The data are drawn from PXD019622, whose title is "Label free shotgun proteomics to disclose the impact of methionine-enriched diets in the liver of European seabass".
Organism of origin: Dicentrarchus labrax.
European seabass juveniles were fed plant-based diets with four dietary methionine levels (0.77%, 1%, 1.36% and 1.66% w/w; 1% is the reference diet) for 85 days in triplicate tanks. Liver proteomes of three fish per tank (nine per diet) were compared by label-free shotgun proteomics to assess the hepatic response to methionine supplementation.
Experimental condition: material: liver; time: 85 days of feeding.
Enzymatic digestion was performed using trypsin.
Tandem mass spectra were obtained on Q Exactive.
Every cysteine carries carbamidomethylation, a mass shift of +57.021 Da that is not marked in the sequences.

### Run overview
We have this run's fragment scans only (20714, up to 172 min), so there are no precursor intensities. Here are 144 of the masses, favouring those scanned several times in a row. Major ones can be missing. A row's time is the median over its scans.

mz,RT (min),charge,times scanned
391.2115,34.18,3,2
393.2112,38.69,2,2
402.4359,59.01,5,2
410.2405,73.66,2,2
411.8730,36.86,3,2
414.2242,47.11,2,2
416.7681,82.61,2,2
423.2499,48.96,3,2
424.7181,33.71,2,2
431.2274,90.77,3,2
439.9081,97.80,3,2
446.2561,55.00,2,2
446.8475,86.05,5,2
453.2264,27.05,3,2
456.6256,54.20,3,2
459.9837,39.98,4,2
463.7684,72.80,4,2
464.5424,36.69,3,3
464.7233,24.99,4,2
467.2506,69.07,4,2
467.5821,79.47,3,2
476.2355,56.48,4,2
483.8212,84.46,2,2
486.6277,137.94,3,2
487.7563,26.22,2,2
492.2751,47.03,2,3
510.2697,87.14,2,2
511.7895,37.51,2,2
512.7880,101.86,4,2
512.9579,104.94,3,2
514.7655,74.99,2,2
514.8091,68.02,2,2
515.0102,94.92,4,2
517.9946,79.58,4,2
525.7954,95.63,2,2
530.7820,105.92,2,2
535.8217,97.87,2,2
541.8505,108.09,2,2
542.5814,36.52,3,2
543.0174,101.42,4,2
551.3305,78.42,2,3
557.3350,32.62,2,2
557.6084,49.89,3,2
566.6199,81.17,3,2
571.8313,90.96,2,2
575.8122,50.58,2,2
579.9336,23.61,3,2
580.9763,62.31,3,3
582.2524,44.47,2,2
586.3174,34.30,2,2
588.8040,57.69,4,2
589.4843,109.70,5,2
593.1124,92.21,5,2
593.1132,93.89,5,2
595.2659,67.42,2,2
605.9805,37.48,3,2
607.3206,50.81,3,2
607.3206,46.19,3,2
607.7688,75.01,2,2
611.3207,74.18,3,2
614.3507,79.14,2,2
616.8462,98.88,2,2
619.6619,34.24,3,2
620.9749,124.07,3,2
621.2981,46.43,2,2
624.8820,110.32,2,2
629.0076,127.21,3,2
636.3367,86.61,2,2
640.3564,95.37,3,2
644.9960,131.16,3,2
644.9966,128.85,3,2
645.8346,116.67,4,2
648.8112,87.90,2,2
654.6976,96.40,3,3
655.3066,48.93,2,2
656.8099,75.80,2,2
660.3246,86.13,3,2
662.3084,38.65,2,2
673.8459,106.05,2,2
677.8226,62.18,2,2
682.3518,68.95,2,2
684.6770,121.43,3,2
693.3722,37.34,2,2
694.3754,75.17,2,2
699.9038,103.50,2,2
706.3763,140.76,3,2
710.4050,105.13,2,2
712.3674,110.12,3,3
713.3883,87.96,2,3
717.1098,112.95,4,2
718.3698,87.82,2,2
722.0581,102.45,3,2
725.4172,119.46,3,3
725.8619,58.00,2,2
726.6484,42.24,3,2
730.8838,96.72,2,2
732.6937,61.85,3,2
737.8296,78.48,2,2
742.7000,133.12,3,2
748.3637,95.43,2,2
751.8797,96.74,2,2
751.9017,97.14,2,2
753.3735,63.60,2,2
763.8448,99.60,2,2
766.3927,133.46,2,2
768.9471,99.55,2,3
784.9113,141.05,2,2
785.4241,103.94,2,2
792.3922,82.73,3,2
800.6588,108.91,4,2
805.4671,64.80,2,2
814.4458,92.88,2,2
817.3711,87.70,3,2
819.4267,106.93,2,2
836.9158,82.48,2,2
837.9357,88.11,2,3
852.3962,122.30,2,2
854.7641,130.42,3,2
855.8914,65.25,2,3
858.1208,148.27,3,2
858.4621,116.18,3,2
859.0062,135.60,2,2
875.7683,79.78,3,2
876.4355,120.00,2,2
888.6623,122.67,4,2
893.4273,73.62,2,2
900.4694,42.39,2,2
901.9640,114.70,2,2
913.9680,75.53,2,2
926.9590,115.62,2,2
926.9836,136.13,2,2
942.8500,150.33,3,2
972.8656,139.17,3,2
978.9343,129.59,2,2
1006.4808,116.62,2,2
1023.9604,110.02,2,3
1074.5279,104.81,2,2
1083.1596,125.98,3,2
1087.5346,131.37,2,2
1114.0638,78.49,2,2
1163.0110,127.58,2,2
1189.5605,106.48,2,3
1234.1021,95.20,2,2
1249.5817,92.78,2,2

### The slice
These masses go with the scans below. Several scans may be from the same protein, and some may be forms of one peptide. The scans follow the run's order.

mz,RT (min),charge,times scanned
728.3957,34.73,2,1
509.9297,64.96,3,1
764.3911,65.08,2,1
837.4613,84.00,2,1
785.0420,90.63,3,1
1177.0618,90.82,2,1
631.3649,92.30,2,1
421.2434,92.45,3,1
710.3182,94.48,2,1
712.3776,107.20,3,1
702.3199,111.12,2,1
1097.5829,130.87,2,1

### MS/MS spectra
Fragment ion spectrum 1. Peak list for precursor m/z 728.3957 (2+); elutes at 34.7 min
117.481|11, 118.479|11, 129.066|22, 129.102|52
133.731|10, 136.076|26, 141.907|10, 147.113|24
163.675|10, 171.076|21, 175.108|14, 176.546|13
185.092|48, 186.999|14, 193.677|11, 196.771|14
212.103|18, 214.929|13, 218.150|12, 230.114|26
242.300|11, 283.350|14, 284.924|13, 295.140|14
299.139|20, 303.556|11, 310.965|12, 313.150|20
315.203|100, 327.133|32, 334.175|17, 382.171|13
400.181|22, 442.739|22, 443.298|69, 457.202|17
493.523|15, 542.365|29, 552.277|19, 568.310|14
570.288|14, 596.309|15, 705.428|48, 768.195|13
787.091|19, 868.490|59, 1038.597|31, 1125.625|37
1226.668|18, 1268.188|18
Best match: GATTSGLYYVKPAK
Conf.: 0.99
Source protein: Fibrinogen gamma chain (A0A8C4IIX8)
Assignments:
- b2, 129.066
- y1-H2O, 129.102
- imm. Y, 136.076
- y1, 147.113
- b3-H2O, 212.103
- y2, 218.150
- b3, 230.114
- int(YY-CO), 299.139
- b4-H2O, 313.150
- y3, 315.203
- int(YY), 327.133
- int(GLY), 334.175
- b5-H2O, 400.181
- y4, 443.298
- b6-H2O, 457.202
- y5, 542.365
- b7-H2O, 570.288
- y6, 705.428
- y7, 868.490
- y9, 1038.597
- y10, 1125.625
- y11, 1226.668

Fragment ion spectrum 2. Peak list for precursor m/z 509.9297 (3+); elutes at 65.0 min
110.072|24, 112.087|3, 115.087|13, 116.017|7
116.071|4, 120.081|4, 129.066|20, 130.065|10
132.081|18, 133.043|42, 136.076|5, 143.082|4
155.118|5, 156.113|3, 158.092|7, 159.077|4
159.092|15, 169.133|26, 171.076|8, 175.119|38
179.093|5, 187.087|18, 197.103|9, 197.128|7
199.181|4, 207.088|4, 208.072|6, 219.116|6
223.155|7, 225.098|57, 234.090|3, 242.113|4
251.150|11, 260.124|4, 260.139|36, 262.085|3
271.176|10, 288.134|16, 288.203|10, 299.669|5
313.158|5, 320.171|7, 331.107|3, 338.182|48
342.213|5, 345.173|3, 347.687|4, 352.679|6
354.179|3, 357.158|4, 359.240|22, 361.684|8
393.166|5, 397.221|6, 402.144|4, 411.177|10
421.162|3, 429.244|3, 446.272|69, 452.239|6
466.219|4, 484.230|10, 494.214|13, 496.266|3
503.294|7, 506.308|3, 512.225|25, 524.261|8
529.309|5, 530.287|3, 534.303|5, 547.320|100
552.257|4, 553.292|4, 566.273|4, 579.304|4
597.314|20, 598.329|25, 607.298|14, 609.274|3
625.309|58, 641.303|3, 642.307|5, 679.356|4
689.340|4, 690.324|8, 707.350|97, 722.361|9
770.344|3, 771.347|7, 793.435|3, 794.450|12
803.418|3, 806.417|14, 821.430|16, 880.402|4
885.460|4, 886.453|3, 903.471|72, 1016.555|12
Best match: TWSHLPVCTSALR
Conf.: 0.99
Source protein: Hemopexin (hpxb, A0A8C4HWD1)
Assignments:
- imm. H, 110.072
- imm. R-NH3, 112.087
- imm. C(cam), 133.043
- y1-NH3, 158.092
- int(SA), 159.077
- imm. W, 159.092
- int(PV-CO), 169.133
- y1, 175.119
- int(SH-CO), 197.103
- int(PV), 197.128
- int(SH-H2O), 207.088
- int(HL-CO), 223.155
- int(SH), 225.098
- int(CT-CO), 234.090
- int(TSA-H2O), 242.113
- int(HL), 251.150
- int(TSA), 260.124
- a2, 260.139
- int(CT), 262.085
- y2-NH3, 271.176
- b2, 288.134
- y2, 288.203
- b5++, 313.158
- int(SHL-H2O), 320.171
- int(SHL), 338.182
- y3-NH3, 342.213
- y6-H2O++, 345.173
- b6-H2O++, 352.679
- y6++, 354.179
- b3-H2O, 357.158
- y3, 359.240
- b6++, 361.684
- int(WSH-H2O), 393.166
- int(WSH), 411.177
- y4-NH3, 429.244
- y4, 446.272
- y8++, 452.239
- a4, 484.230
- b4-H2O, 494.214
- b4, 512.225
- int(WSHL), 524.261
- y5-H2O, 529.309
- y5-NH3, 530.287
- y5, 547.320
- a5, 597.314
- b5-H2O, 607.298
- b5, 625.309
- y6-H2O, 689.340
- y6-NH3, 690.324
- y6, 707.350
- b6, 722.361
- a7, 793.435
- b7-H2O, 803.418
- y7, 806.417
- b7, 821.430
- y8-H2O, 885.460
- y8-NH3, 886.453
- y8, 903.471
- y9, 1016.555

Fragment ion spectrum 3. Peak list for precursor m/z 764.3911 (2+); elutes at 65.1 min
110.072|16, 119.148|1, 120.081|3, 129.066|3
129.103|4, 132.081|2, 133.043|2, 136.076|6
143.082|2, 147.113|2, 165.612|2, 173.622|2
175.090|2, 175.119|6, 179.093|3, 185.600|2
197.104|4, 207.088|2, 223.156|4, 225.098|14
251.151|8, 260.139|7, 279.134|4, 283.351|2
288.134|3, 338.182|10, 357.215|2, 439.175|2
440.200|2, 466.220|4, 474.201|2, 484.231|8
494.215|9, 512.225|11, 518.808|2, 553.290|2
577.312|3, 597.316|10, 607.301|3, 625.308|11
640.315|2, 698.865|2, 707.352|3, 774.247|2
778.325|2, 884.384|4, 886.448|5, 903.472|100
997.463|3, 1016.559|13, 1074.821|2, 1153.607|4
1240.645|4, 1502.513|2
The same neutral mass as scan 2, at another charge and at about the same time. Recurring here: scan 2's b2, b4, b5, y1, y6, y8 and y9.
Best match: TWSHLPVCTSALR
Conf.: 0.99
Source protein: Hemopexin (hpxb, A0A8C4HWD1)
Assignments:
- imm. H, 110.072
- imm. C(cam), 133.043
- y1, 175.119
- int(SH-CO), 197.104
- int(SH-H2O), 207.088
- int(HL-CO), 223.156
- int(SH), 225.098
- int(HL), 251.151
- a2, 260.139
- b2, 288.134
- int(SHL), 338.182
- a4, 484.231
- b4-H2O, 494.215
- b4, 512.225
- y10++, 577.312
- a5, 597.316
- b5-H2O, 607.301
- b5, 625.308
- y6, 707.352
- y8-NH3, 886.448
- y8, 903.472
- y9, 1016.559
- y10, 1153.607
- y11, 1240.645

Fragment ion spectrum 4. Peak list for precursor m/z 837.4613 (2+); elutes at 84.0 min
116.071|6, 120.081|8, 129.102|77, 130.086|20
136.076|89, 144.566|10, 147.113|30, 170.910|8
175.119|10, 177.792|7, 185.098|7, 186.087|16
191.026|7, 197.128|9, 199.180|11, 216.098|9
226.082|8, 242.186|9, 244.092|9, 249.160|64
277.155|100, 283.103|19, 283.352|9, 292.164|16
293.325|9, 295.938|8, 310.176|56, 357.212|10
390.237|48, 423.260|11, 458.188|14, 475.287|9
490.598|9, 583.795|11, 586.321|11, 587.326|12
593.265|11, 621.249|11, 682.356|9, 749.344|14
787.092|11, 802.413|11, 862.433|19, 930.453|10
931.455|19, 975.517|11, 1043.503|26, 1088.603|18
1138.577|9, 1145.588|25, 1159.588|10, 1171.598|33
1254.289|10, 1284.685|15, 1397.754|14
Best match: IYLIKDDQVYIYK
Conf.: 0.99
Source protein: Hemopexin (hpxb, A0A8C4HWD1)
Assignments:
- y1-H2O, 129.102
- y1-NH3, 130.086
- imm. Y, 136.076
- y1, 147.113
- int(DQ-CO), 216.098
- int(IK), 242.186
- int(DQ), 244.092
- a2, 249.160
- b2, 277.155
- y2-H2O, 292.164
- y2, 310.176
- int(IKD), 357.212
- b3, 390.237
- y3, 423.260
- int(DDQV), 458.188
- y4, 586.321
- y8, 1043.503
- b9, 1088.603
- y9, 1171.598
- y10, 1284.685
- y11, 1397.754

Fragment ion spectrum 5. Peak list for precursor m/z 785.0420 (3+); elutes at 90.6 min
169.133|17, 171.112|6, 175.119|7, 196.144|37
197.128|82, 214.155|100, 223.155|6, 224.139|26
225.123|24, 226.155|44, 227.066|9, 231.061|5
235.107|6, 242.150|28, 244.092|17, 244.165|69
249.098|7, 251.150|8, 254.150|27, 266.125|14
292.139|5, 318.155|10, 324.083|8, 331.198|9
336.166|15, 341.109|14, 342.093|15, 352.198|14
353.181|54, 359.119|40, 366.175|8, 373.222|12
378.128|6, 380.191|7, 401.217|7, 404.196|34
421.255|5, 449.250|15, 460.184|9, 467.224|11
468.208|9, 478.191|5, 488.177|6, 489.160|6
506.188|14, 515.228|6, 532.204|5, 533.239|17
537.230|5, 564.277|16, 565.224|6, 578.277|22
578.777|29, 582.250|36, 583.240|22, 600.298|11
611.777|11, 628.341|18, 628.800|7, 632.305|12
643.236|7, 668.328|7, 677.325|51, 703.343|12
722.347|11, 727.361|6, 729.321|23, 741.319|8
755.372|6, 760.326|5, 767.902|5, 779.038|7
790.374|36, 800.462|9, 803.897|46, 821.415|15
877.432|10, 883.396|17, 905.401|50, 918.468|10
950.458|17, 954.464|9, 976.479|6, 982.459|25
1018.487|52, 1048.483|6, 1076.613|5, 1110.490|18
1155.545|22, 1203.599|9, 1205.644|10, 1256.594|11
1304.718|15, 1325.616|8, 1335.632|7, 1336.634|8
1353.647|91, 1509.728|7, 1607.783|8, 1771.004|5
Best match: QIQDDFPGVPTHLDSAVECPK
Conf.: 0.99
Source protein: Hemopexin (hpxb, A0A8C4HWD1)
Assignments:
- int(VP-CO), 169.133
- int(AV), 171.112
- int(VP), 197.128
- a2, 214.155
- int(HL-CO), 223.155
- b2-H2O, 224.139
- b2-NH3, 225.123
- y2-H2O, 226.155
- int(DD), 231.061
- b2, 242.150
- int(QD), 244.092
- y2, 244.165
- int(HL), 251.150
- int(PGV), 254.150
- int(PTH-H2O), 318.155
- int(PTH), 336.166
- b3-H2O, 352.198
- b3-NH3, 353.181
- int(QDD), 359.119
- int(HLD), 366.175
- int(DDF), 378.128
- int(FPGV), 401.217
- y3, 404.196
- int(PTHL), 449.250
- int(AVEC), 460.184
- b4-H2O, 467.224
- b4-NH3, 468.208
- int(QDDF), 506.188
- y4-H2O, 515.228
- y4, 533.239
- int(PTHLD), 564.277
- y10++, 578.277
- y10++ M+1, 578.777
- b5-H2O, 582.250
- b5-NH3, 583.240
- y11++, 628.800
- y5, 632.305
- y12++, 677.325
- y6, 703.343
- b6-H2O, 729.321
- y14++, 755.372
- precursor-H2O+++, 779.038
- y7, 790.374
- y15++, 803.897
- y16++, 877.432
- b8-H2O, 883.396
- y8, 905.401
- b9-H2O, 982.459
- y9, 1018.487
- y10, 1155.545
- y11, 1256.594
- b12, 1335.632
- b12 M+1, 1336.634
- y12, 1353.647
- y14, 1509.728

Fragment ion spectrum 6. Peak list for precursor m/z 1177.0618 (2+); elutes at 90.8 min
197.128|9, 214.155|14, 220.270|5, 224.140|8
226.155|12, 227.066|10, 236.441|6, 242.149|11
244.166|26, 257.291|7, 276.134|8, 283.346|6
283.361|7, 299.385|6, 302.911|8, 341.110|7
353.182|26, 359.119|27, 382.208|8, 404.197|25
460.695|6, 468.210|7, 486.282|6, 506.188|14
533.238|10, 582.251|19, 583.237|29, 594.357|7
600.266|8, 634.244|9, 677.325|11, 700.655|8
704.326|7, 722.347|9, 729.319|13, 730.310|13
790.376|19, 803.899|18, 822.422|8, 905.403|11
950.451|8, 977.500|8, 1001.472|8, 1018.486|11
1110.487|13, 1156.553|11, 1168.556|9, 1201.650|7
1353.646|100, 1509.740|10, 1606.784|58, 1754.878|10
The same neutral mass as scan 5, at another charge and at about the same time. Shared peaks include scan 5's y4, y7, y8, y9, y12, y12++, y14 and y15++.
Best match: QIQDDFPGVPTHLDSAVECPK
Conf.: 0.99
Source protein: Hemopexin (hpxb, A0A8C4HWD1)
Assignments:
- int(VP), 197.128
- a2, 214.155
- b2-H2O, 224.140
- y2-H2O, 226.155
- b2, 242.149
- y2, 244.166
- b3-NH3, 353.182
- int(QDD), 359.119
- y3, 404.197
- b4-NH3, 468.210
- int(QDDF), 506.188
- y4, 533.238
- b5-H2O, 582.251
- b5-NH3, 583.237
- b5, 600.266
- y12++, 677.325
- b6-H2O, 729.319
- b6-NH3, 730.310
- y7, 790.376
- y15++, 803.899
- y8, 905.403
- y9, 1018.486
- precursor-NH3++, 1168.556
- y12, 1353.646
- y14, 1509.740
- y15, 1606.784

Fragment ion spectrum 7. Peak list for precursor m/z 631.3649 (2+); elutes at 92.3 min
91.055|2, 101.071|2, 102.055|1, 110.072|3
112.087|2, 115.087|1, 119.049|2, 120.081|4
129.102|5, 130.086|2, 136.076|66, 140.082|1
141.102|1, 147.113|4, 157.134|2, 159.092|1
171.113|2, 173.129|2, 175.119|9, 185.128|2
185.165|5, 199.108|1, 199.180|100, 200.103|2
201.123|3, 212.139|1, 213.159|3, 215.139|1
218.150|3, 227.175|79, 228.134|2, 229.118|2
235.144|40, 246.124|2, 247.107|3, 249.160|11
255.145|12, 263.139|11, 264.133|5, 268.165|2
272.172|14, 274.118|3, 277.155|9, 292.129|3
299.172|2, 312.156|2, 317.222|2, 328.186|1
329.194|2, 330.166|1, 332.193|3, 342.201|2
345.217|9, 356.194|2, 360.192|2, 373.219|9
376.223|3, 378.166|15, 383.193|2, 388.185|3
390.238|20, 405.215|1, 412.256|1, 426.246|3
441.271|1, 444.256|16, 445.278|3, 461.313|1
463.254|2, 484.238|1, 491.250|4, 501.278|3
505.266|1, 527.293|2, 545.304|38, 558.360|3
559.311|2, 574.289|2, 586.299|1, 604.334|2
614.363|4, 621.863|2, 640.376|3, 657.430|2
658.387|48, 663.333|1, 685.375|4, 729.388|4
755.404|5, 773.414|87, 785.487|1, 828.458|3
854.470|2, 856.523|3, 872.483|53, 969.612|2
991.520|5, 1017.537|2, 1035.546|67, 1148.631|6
Best match: ILYVDLTATPR
Conf.: 0.90
Source protein: Hemopexin (hpxb, A0A8C4HWD1)
Assignments:
- imm. R-NH3, 112.087
- imm. Y, 136.076
- int(TP-CO), 171.113
- y1, 175.119
- int(TP), 199.108
- a2, 199.180
- int(DL-CO), 201.123
- int(LT), 215.139
- b2, 227.175
- int(DL), 229.118
- int(YV-CO), 235.144
- int(LY-CO), 249.160
- y2-NH3, 255.145
- int(YV), 263.139
- y2, 272.172
- int(LY), 277.155
- int(DLT-H2O), 312.156
- int(VDL), 328.186
- int(DLT), 330.166
- y3-NH3, 356.194
- y3, 373.219
- int(LYV), 376.223
- int(YVD), 378.166
- b3, 390.238
- y4-H2O, 426.246
- y4, 444.256
- int(LYVD), 491.250
- y5-H2O, 527.293
- y5, 545.304
- b5, 604.334
- y6-H2O, 640.376
- y6, 658.387
- y7-H2O, 755.404
- y7, 773.414
- y8-H2O, 854.470
- y8, 872.483
- y9-H2O, 1017.537
- y9, 1035.546
- y10, 1148.631

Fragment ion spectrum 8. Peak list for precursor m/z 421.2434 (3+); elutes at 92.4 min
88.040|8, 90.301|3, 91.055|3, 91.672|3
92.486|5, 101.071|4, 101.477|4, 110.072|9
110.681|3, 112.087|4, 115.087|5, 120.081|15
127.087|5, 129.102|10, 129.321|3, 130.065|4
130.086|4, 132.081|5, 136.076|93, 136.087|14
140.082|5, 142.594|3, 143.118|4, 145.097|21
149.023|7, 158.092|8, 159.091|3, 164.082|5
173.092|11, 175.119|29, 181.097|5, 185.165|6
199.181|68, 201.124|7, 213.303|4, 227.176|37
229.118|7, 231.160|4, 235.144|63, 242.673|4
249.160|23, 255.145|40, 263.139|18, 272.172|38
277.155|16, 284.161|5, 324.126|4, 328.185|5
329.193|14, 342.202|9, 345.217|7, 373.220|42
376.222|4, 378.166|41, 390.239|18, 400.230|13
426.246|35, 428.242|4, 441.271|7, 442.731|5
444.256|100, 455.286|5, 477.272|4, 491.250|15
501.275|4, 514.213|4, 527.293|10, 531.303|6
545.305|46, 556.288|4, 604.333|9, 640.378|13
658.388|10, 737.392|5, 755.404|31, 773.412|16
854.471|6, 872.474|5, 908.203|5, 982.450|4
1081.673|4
The same neutral mass as scan 7, in a different charge state and at about the same time. Shared peaks include scan 7's b5, y1, y2, y3, y4, y5, y6 and y7.
Best match: ILYVDLTATPR
Conf.: 0.99
Source protein: Hemopexin (hpxb, A0A8C4HWD1)
Assignments:
- imm. D, 88.040
- imm. R-NH3, 112.087
- imm. Y, 136.076
- int(TA-CO), 145.097
- y1-NH3, 158.092
- int(TA), 173.092
- y1, 175.119
- a2, 199.181
- int(DL-CO), 201.124
- b2, 227.176
- int(DL), 229.118
- int(YV-CO), 235.144
- int(LY-CO), 249.160
- y2-NH3, 255.145
- int(YV), 263.139
- y2, 272.172
- int(LY), 277.155
- int(VDL), 328.185
- y3, 373.220
- int(LYV), 376.222
- int(YVD), 378.166
- b3, 390.239
- y4-H2O, 426.246
- y4, 444.256
- int(LYVD), 491.250
- y5-H2O, 527.293
- y5, 545.305
- b5, 604.333
- y6-H2O, 640.378
- y6, 658.388
- y7-H2O, 755.404
- y7, 773.412
- y8-H2O, 854.471

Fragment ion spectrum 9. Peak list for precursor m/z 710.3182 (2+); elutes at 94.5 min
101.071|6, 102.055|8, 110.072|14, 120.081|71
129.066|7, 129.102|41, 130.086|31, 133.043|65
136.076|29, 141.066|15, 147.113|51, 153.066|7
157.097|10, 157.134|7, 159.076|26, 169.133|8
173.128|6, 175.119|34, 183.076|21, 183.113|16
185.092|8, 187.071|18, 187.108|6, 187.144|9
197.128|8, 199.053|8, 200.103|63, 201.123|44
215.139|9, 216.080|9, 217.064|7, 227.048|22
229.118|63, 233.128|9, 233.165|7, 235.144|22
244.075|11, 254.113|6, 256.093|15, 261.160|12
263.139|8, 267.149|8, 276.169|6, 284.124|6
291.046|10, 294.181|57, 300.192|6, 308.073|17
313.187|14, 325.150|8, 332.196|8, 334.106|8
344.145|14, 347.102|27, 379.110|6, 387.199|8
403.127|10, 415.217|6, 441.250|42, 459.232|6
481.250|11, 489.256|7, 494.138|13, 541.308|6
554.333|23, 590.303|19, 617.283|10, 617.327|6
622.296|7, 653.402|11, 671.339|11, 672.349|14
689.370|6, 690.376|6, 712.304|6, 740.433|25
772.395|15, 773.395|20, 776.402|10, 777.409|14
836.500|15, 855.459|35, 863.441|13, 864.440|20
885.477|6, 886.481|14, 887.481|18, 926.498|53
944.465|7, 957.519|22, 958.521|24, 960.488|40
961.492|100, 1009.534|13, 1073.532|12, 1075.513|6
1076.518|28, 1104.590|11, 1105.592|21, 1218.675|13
Best match: GECM(+15.99)ADSVLFFK
Conf.: 0.99
Source protein: Hemopexin (hpxb, A0A8C4HWD1)
Assignments:
- imm. E, 102.055
- imm. F, 120.081
- y1-H2O, 129.102
- y1-NH3, 130.086
- imm. C(cam), 133.043
- y1, 147.113
- a2, 159.076
- b2, 187.071
- y2-H2O, 276.169
- y2, 294.181
- int(SVL), 300.192
- int(M(+15.99)AD), 334.106
- b3, 347.102
- int(CM(+15.99)A), 379.110
- int(DSVL), 415.217
- y3, 441.250
- b4, 494.138
- y4, 554.333
- y10++, 617.283
- y5, 653.402
- y6, 740.433
- y7, 855.459
- y8, 926.498
- y9-CH4SO, 1009.534
- y9, 1073.532
Apparently also in the isolation window: LDIDPSSVTWQR (2+, m/z 708.86): y1 175.119, b2 229.118, y3 489.256, y4 590.303, y5 689.370, y6 776.402, y7 863.441, y8 960.488, y9 1075.513

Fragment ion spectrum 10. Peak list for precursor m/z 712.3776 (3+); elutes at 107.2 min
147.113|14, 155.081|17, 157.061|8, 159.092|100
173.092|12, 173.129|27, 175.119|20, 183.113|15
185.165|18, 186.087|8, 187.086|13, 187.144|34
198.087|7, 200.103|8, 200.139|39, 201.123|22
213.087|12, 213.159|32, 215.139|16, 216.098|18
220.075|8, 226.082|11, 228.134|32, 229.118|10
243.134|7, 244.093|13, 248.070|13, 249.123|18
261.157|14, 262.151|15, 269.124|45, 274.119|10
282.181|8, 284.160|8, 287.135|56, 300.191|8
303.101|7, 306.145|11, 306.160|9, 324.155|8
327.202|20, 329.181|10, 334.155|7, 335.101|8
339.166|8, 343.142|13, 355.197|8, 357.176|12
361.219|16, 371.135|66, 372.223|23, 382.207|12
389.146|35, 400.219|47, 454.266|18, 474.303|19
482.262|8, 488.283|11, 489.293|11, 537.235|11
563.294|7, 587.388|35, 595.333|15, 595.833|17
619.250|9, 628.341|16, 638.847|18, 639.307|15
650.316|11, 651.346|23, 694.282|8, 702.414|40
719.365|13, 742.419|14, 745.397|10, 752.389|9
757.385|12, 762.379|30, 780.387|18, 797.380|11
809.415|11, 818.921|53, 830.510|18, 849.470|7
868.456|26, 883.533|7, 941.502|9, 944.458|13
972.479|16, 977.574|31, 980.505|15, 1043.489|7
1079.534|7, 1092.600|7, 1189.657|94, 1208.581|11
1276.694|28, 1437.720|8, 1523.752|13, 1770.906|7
Best match: ATNLVLSCSPDFKDIIVSR
Conf.: 0.99
Source protein: Soluble calcium-activated nucleotidase 1 (cant1a, A0A8C4HDH8)
Assignments:
- b2-H2O, 155.081
- b2, 173.092
- y1, 175.119
- y2, 262.151
- b3-H2O, 269.124
- int(VLS-H2O), 282.181
- b3, 287.135
- int(VLS), 300.191
- int(NLV), 327.202
- int(TNL), 329.181
- int(SCS), 335.101
- y3, 361.219
- a4, 372.223
- b4-H2O, 382.207
- b4, 400.219
- y4, 474.303
- b5-NH3, 482.262
- y8++, 489.293
- y5, 587.388
- y10++, 595.333
- y10++ M+1, 595.833
- y11++, 638.847
- y6, 702.414
- y13++, 762.379
- y14++, 818.921
- y7, 830.510
- y15++, 868.456
- y8, 977.574
- y9, 1092.600
- y10, 1189.657
- y11, 1276.694
- y13, 1523.752

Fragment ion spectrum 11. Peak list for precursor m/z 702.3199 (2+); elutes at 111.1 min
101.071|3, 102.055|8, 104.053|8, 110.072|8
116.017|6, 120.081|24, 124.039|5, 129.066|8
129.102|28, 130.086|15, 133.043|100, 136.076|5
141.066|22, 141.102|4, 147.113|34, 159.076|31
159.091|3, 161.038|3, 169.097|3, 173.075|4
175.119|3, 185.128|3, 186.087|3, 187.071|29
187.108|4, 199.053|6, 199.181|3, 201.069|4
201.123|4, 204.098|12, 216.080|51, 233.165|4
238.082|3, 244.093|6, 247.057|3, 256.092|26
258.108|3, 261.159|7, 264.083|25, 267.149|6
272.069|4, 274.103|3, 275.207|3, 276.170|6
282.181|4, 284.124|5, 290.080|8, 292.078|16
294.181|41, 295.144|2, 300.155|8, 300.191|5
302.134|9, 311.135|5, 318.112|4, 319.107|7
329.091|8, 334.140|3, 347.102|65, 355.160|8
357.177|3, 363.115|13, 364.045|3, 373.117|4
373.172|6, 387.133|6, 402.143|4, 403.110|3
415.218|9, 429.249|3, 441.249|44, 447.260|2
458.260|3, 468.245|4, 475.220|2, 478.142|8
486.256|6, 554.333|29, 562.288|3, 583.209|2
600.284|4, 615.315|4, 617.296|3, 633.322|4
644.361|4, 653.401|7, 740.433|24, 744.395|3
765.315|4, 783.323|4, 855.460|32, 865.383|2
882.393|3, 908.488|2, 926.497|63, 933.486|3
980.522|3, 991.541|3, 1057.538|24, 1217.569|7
Against scan 9, this peptide measures about 16.00 Da lighter. The peaks in common include that scan's y1, y2, y3, y4, y5, y6, y7 and y8. Shifted by that mass: that scan's b4 to 478.142, y9 to 1057.538.
Best match: GECMADSVLFFK
Conf.: 0.99
Source protein: Hemopexin (hpxb, A0A8C4HWD1)
Assignments:
- imm. E, 102.055
- imm. M, 104.053
- imm. F, 120.081
- y1-H2O, 129.102
- y1-NH3, 130.086
- imm. C(cam), 133.043
- y1, 147.113
- a2, 159.076
- int(SV-H2O), 169.097
- b2, 187.071
- int(SV), 187.108
- int(LF-CO), 233.165
- int(ADS-H2O), 256.092
- int(LF), 261.159
- int(CM-CO), 264.083
- int(FF-CO), 267.149
- int(EC-H2O), 272.069
- int(ADS), 274.103
- y2-H2O, 276.170
- int(SVL-H2O), 282.181
- int(DSV-H2O), 284.124
- int(EC), 290.080
- int(CM), 292.078
- y2, 294.181
- int(FF), 295.144
- int(SVL), 300.191
- int(DSV), 302.134
- int(MAD), 318.112
- a3, 319.107
- b3-H2O, 329.091
- b3, 347.102
- int(CMA), 363.115
- int(ADSV), 373.172
- int(DSVL), 415.218
- y3, 441.249
- int(SVLF), 447.260
- b4, 478.142
- y4, 554.333
- y10-H2O++, 600.284
- y5, 653.401
- y6, 740.433
- y7, 855.460
- y8-H2O, 908.488
- y8, 926.497
- y9, 1057.538
- y10, 1217.569

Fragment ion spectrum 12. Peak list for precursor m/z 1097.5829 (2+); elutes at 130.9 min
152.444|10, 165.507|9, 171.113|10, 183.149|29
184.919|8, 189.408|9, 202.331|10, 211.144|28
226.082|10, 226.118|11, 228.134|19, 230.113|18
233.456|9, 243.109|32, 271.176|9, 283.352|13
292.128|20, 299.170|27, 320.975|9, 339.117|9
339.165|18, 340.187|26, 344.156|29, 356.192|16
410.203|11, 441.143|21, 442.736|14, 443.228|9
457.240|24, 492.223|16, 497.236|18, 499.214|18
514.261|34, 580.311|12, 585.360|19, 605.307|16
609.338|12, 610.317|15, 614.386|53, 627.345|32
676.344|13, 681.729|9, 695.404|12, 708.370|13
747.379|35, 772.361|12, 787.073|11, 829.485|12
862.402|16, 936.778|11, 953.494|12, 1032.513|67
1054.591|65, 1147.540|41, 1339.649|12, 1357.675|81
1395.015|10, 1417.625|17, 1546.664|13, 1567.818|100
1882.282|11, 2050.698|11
Best match: AVTQNLPLPLDGIDAALCNAK
Conf.: 0.99
Source protein: Hemopexin (hpxb, A0A8C4HWD1)
Assignments:
- b2, 171.113
- int(LP-CO), 183.149
- int(LP), 211.144
- int(NL), 228.134
- int(TQ), 230.113
- int(QN), 243.109
- int(TQN), 344.156
- int(QNL), 356.192
- int(TQNL), 457.240
- y4, 492.223
- b5-NH3, 497.236
- b5, 514.261
- y5, 605.307
- b6-H2O, 609.338
- b6-NH3, 610.317
- b6, 627.345
- y6, 676.344
- y7, 747.379
- y8, 862.402
- y18-NH3++, 953.494
- y10, 1032.513
- y11, 1147.540
- y13, 1357.675
- y15, 1567.818

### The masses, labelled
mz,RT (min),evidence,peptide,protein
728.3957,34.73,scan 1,GATTSGLYYVKPAK,Fibrinogen gamma chain (A0A8C4IIX8)
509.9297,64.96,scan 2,TWSHLPVCTSALR,hpxb
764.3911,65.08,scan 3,TWSHLPVCTSALR,hpxb
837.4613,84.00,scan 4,IYLIKDDQVYIYK,hpxb
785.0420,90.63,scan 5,QIQDDFPGVPTHLDSAVECPK,hpxb
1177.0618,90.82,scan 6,QIQDDFPGVPTHLDSAVECPK,hpxb
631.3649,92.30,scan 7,ILYVDLTATPR,hpxb
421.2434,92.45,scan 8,ILYVDLTATPR,hpxb
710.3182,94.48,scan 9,GECM(+15.99)ADSVLFFK,hpxb
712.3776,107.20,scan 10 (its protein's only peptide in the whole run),ATNLVLSCSPDFKDIIVSR,cant1a (rests on one peptide)
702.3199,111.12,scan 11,GECMADSVLFFK,hpxb
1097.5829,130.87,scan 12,AVTQNLPLPLDGIDAALCNAK,hpxb

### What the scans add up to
- Scans 2, 3, 4, 5, 6, 7, 8, 9, 11 and 12: 6 peptides of Hemopexin (hpxb, A0A8C4HWD1). These scans cover residues 147-179, 197-209, 321-333 and 378-409 of its 449 residues.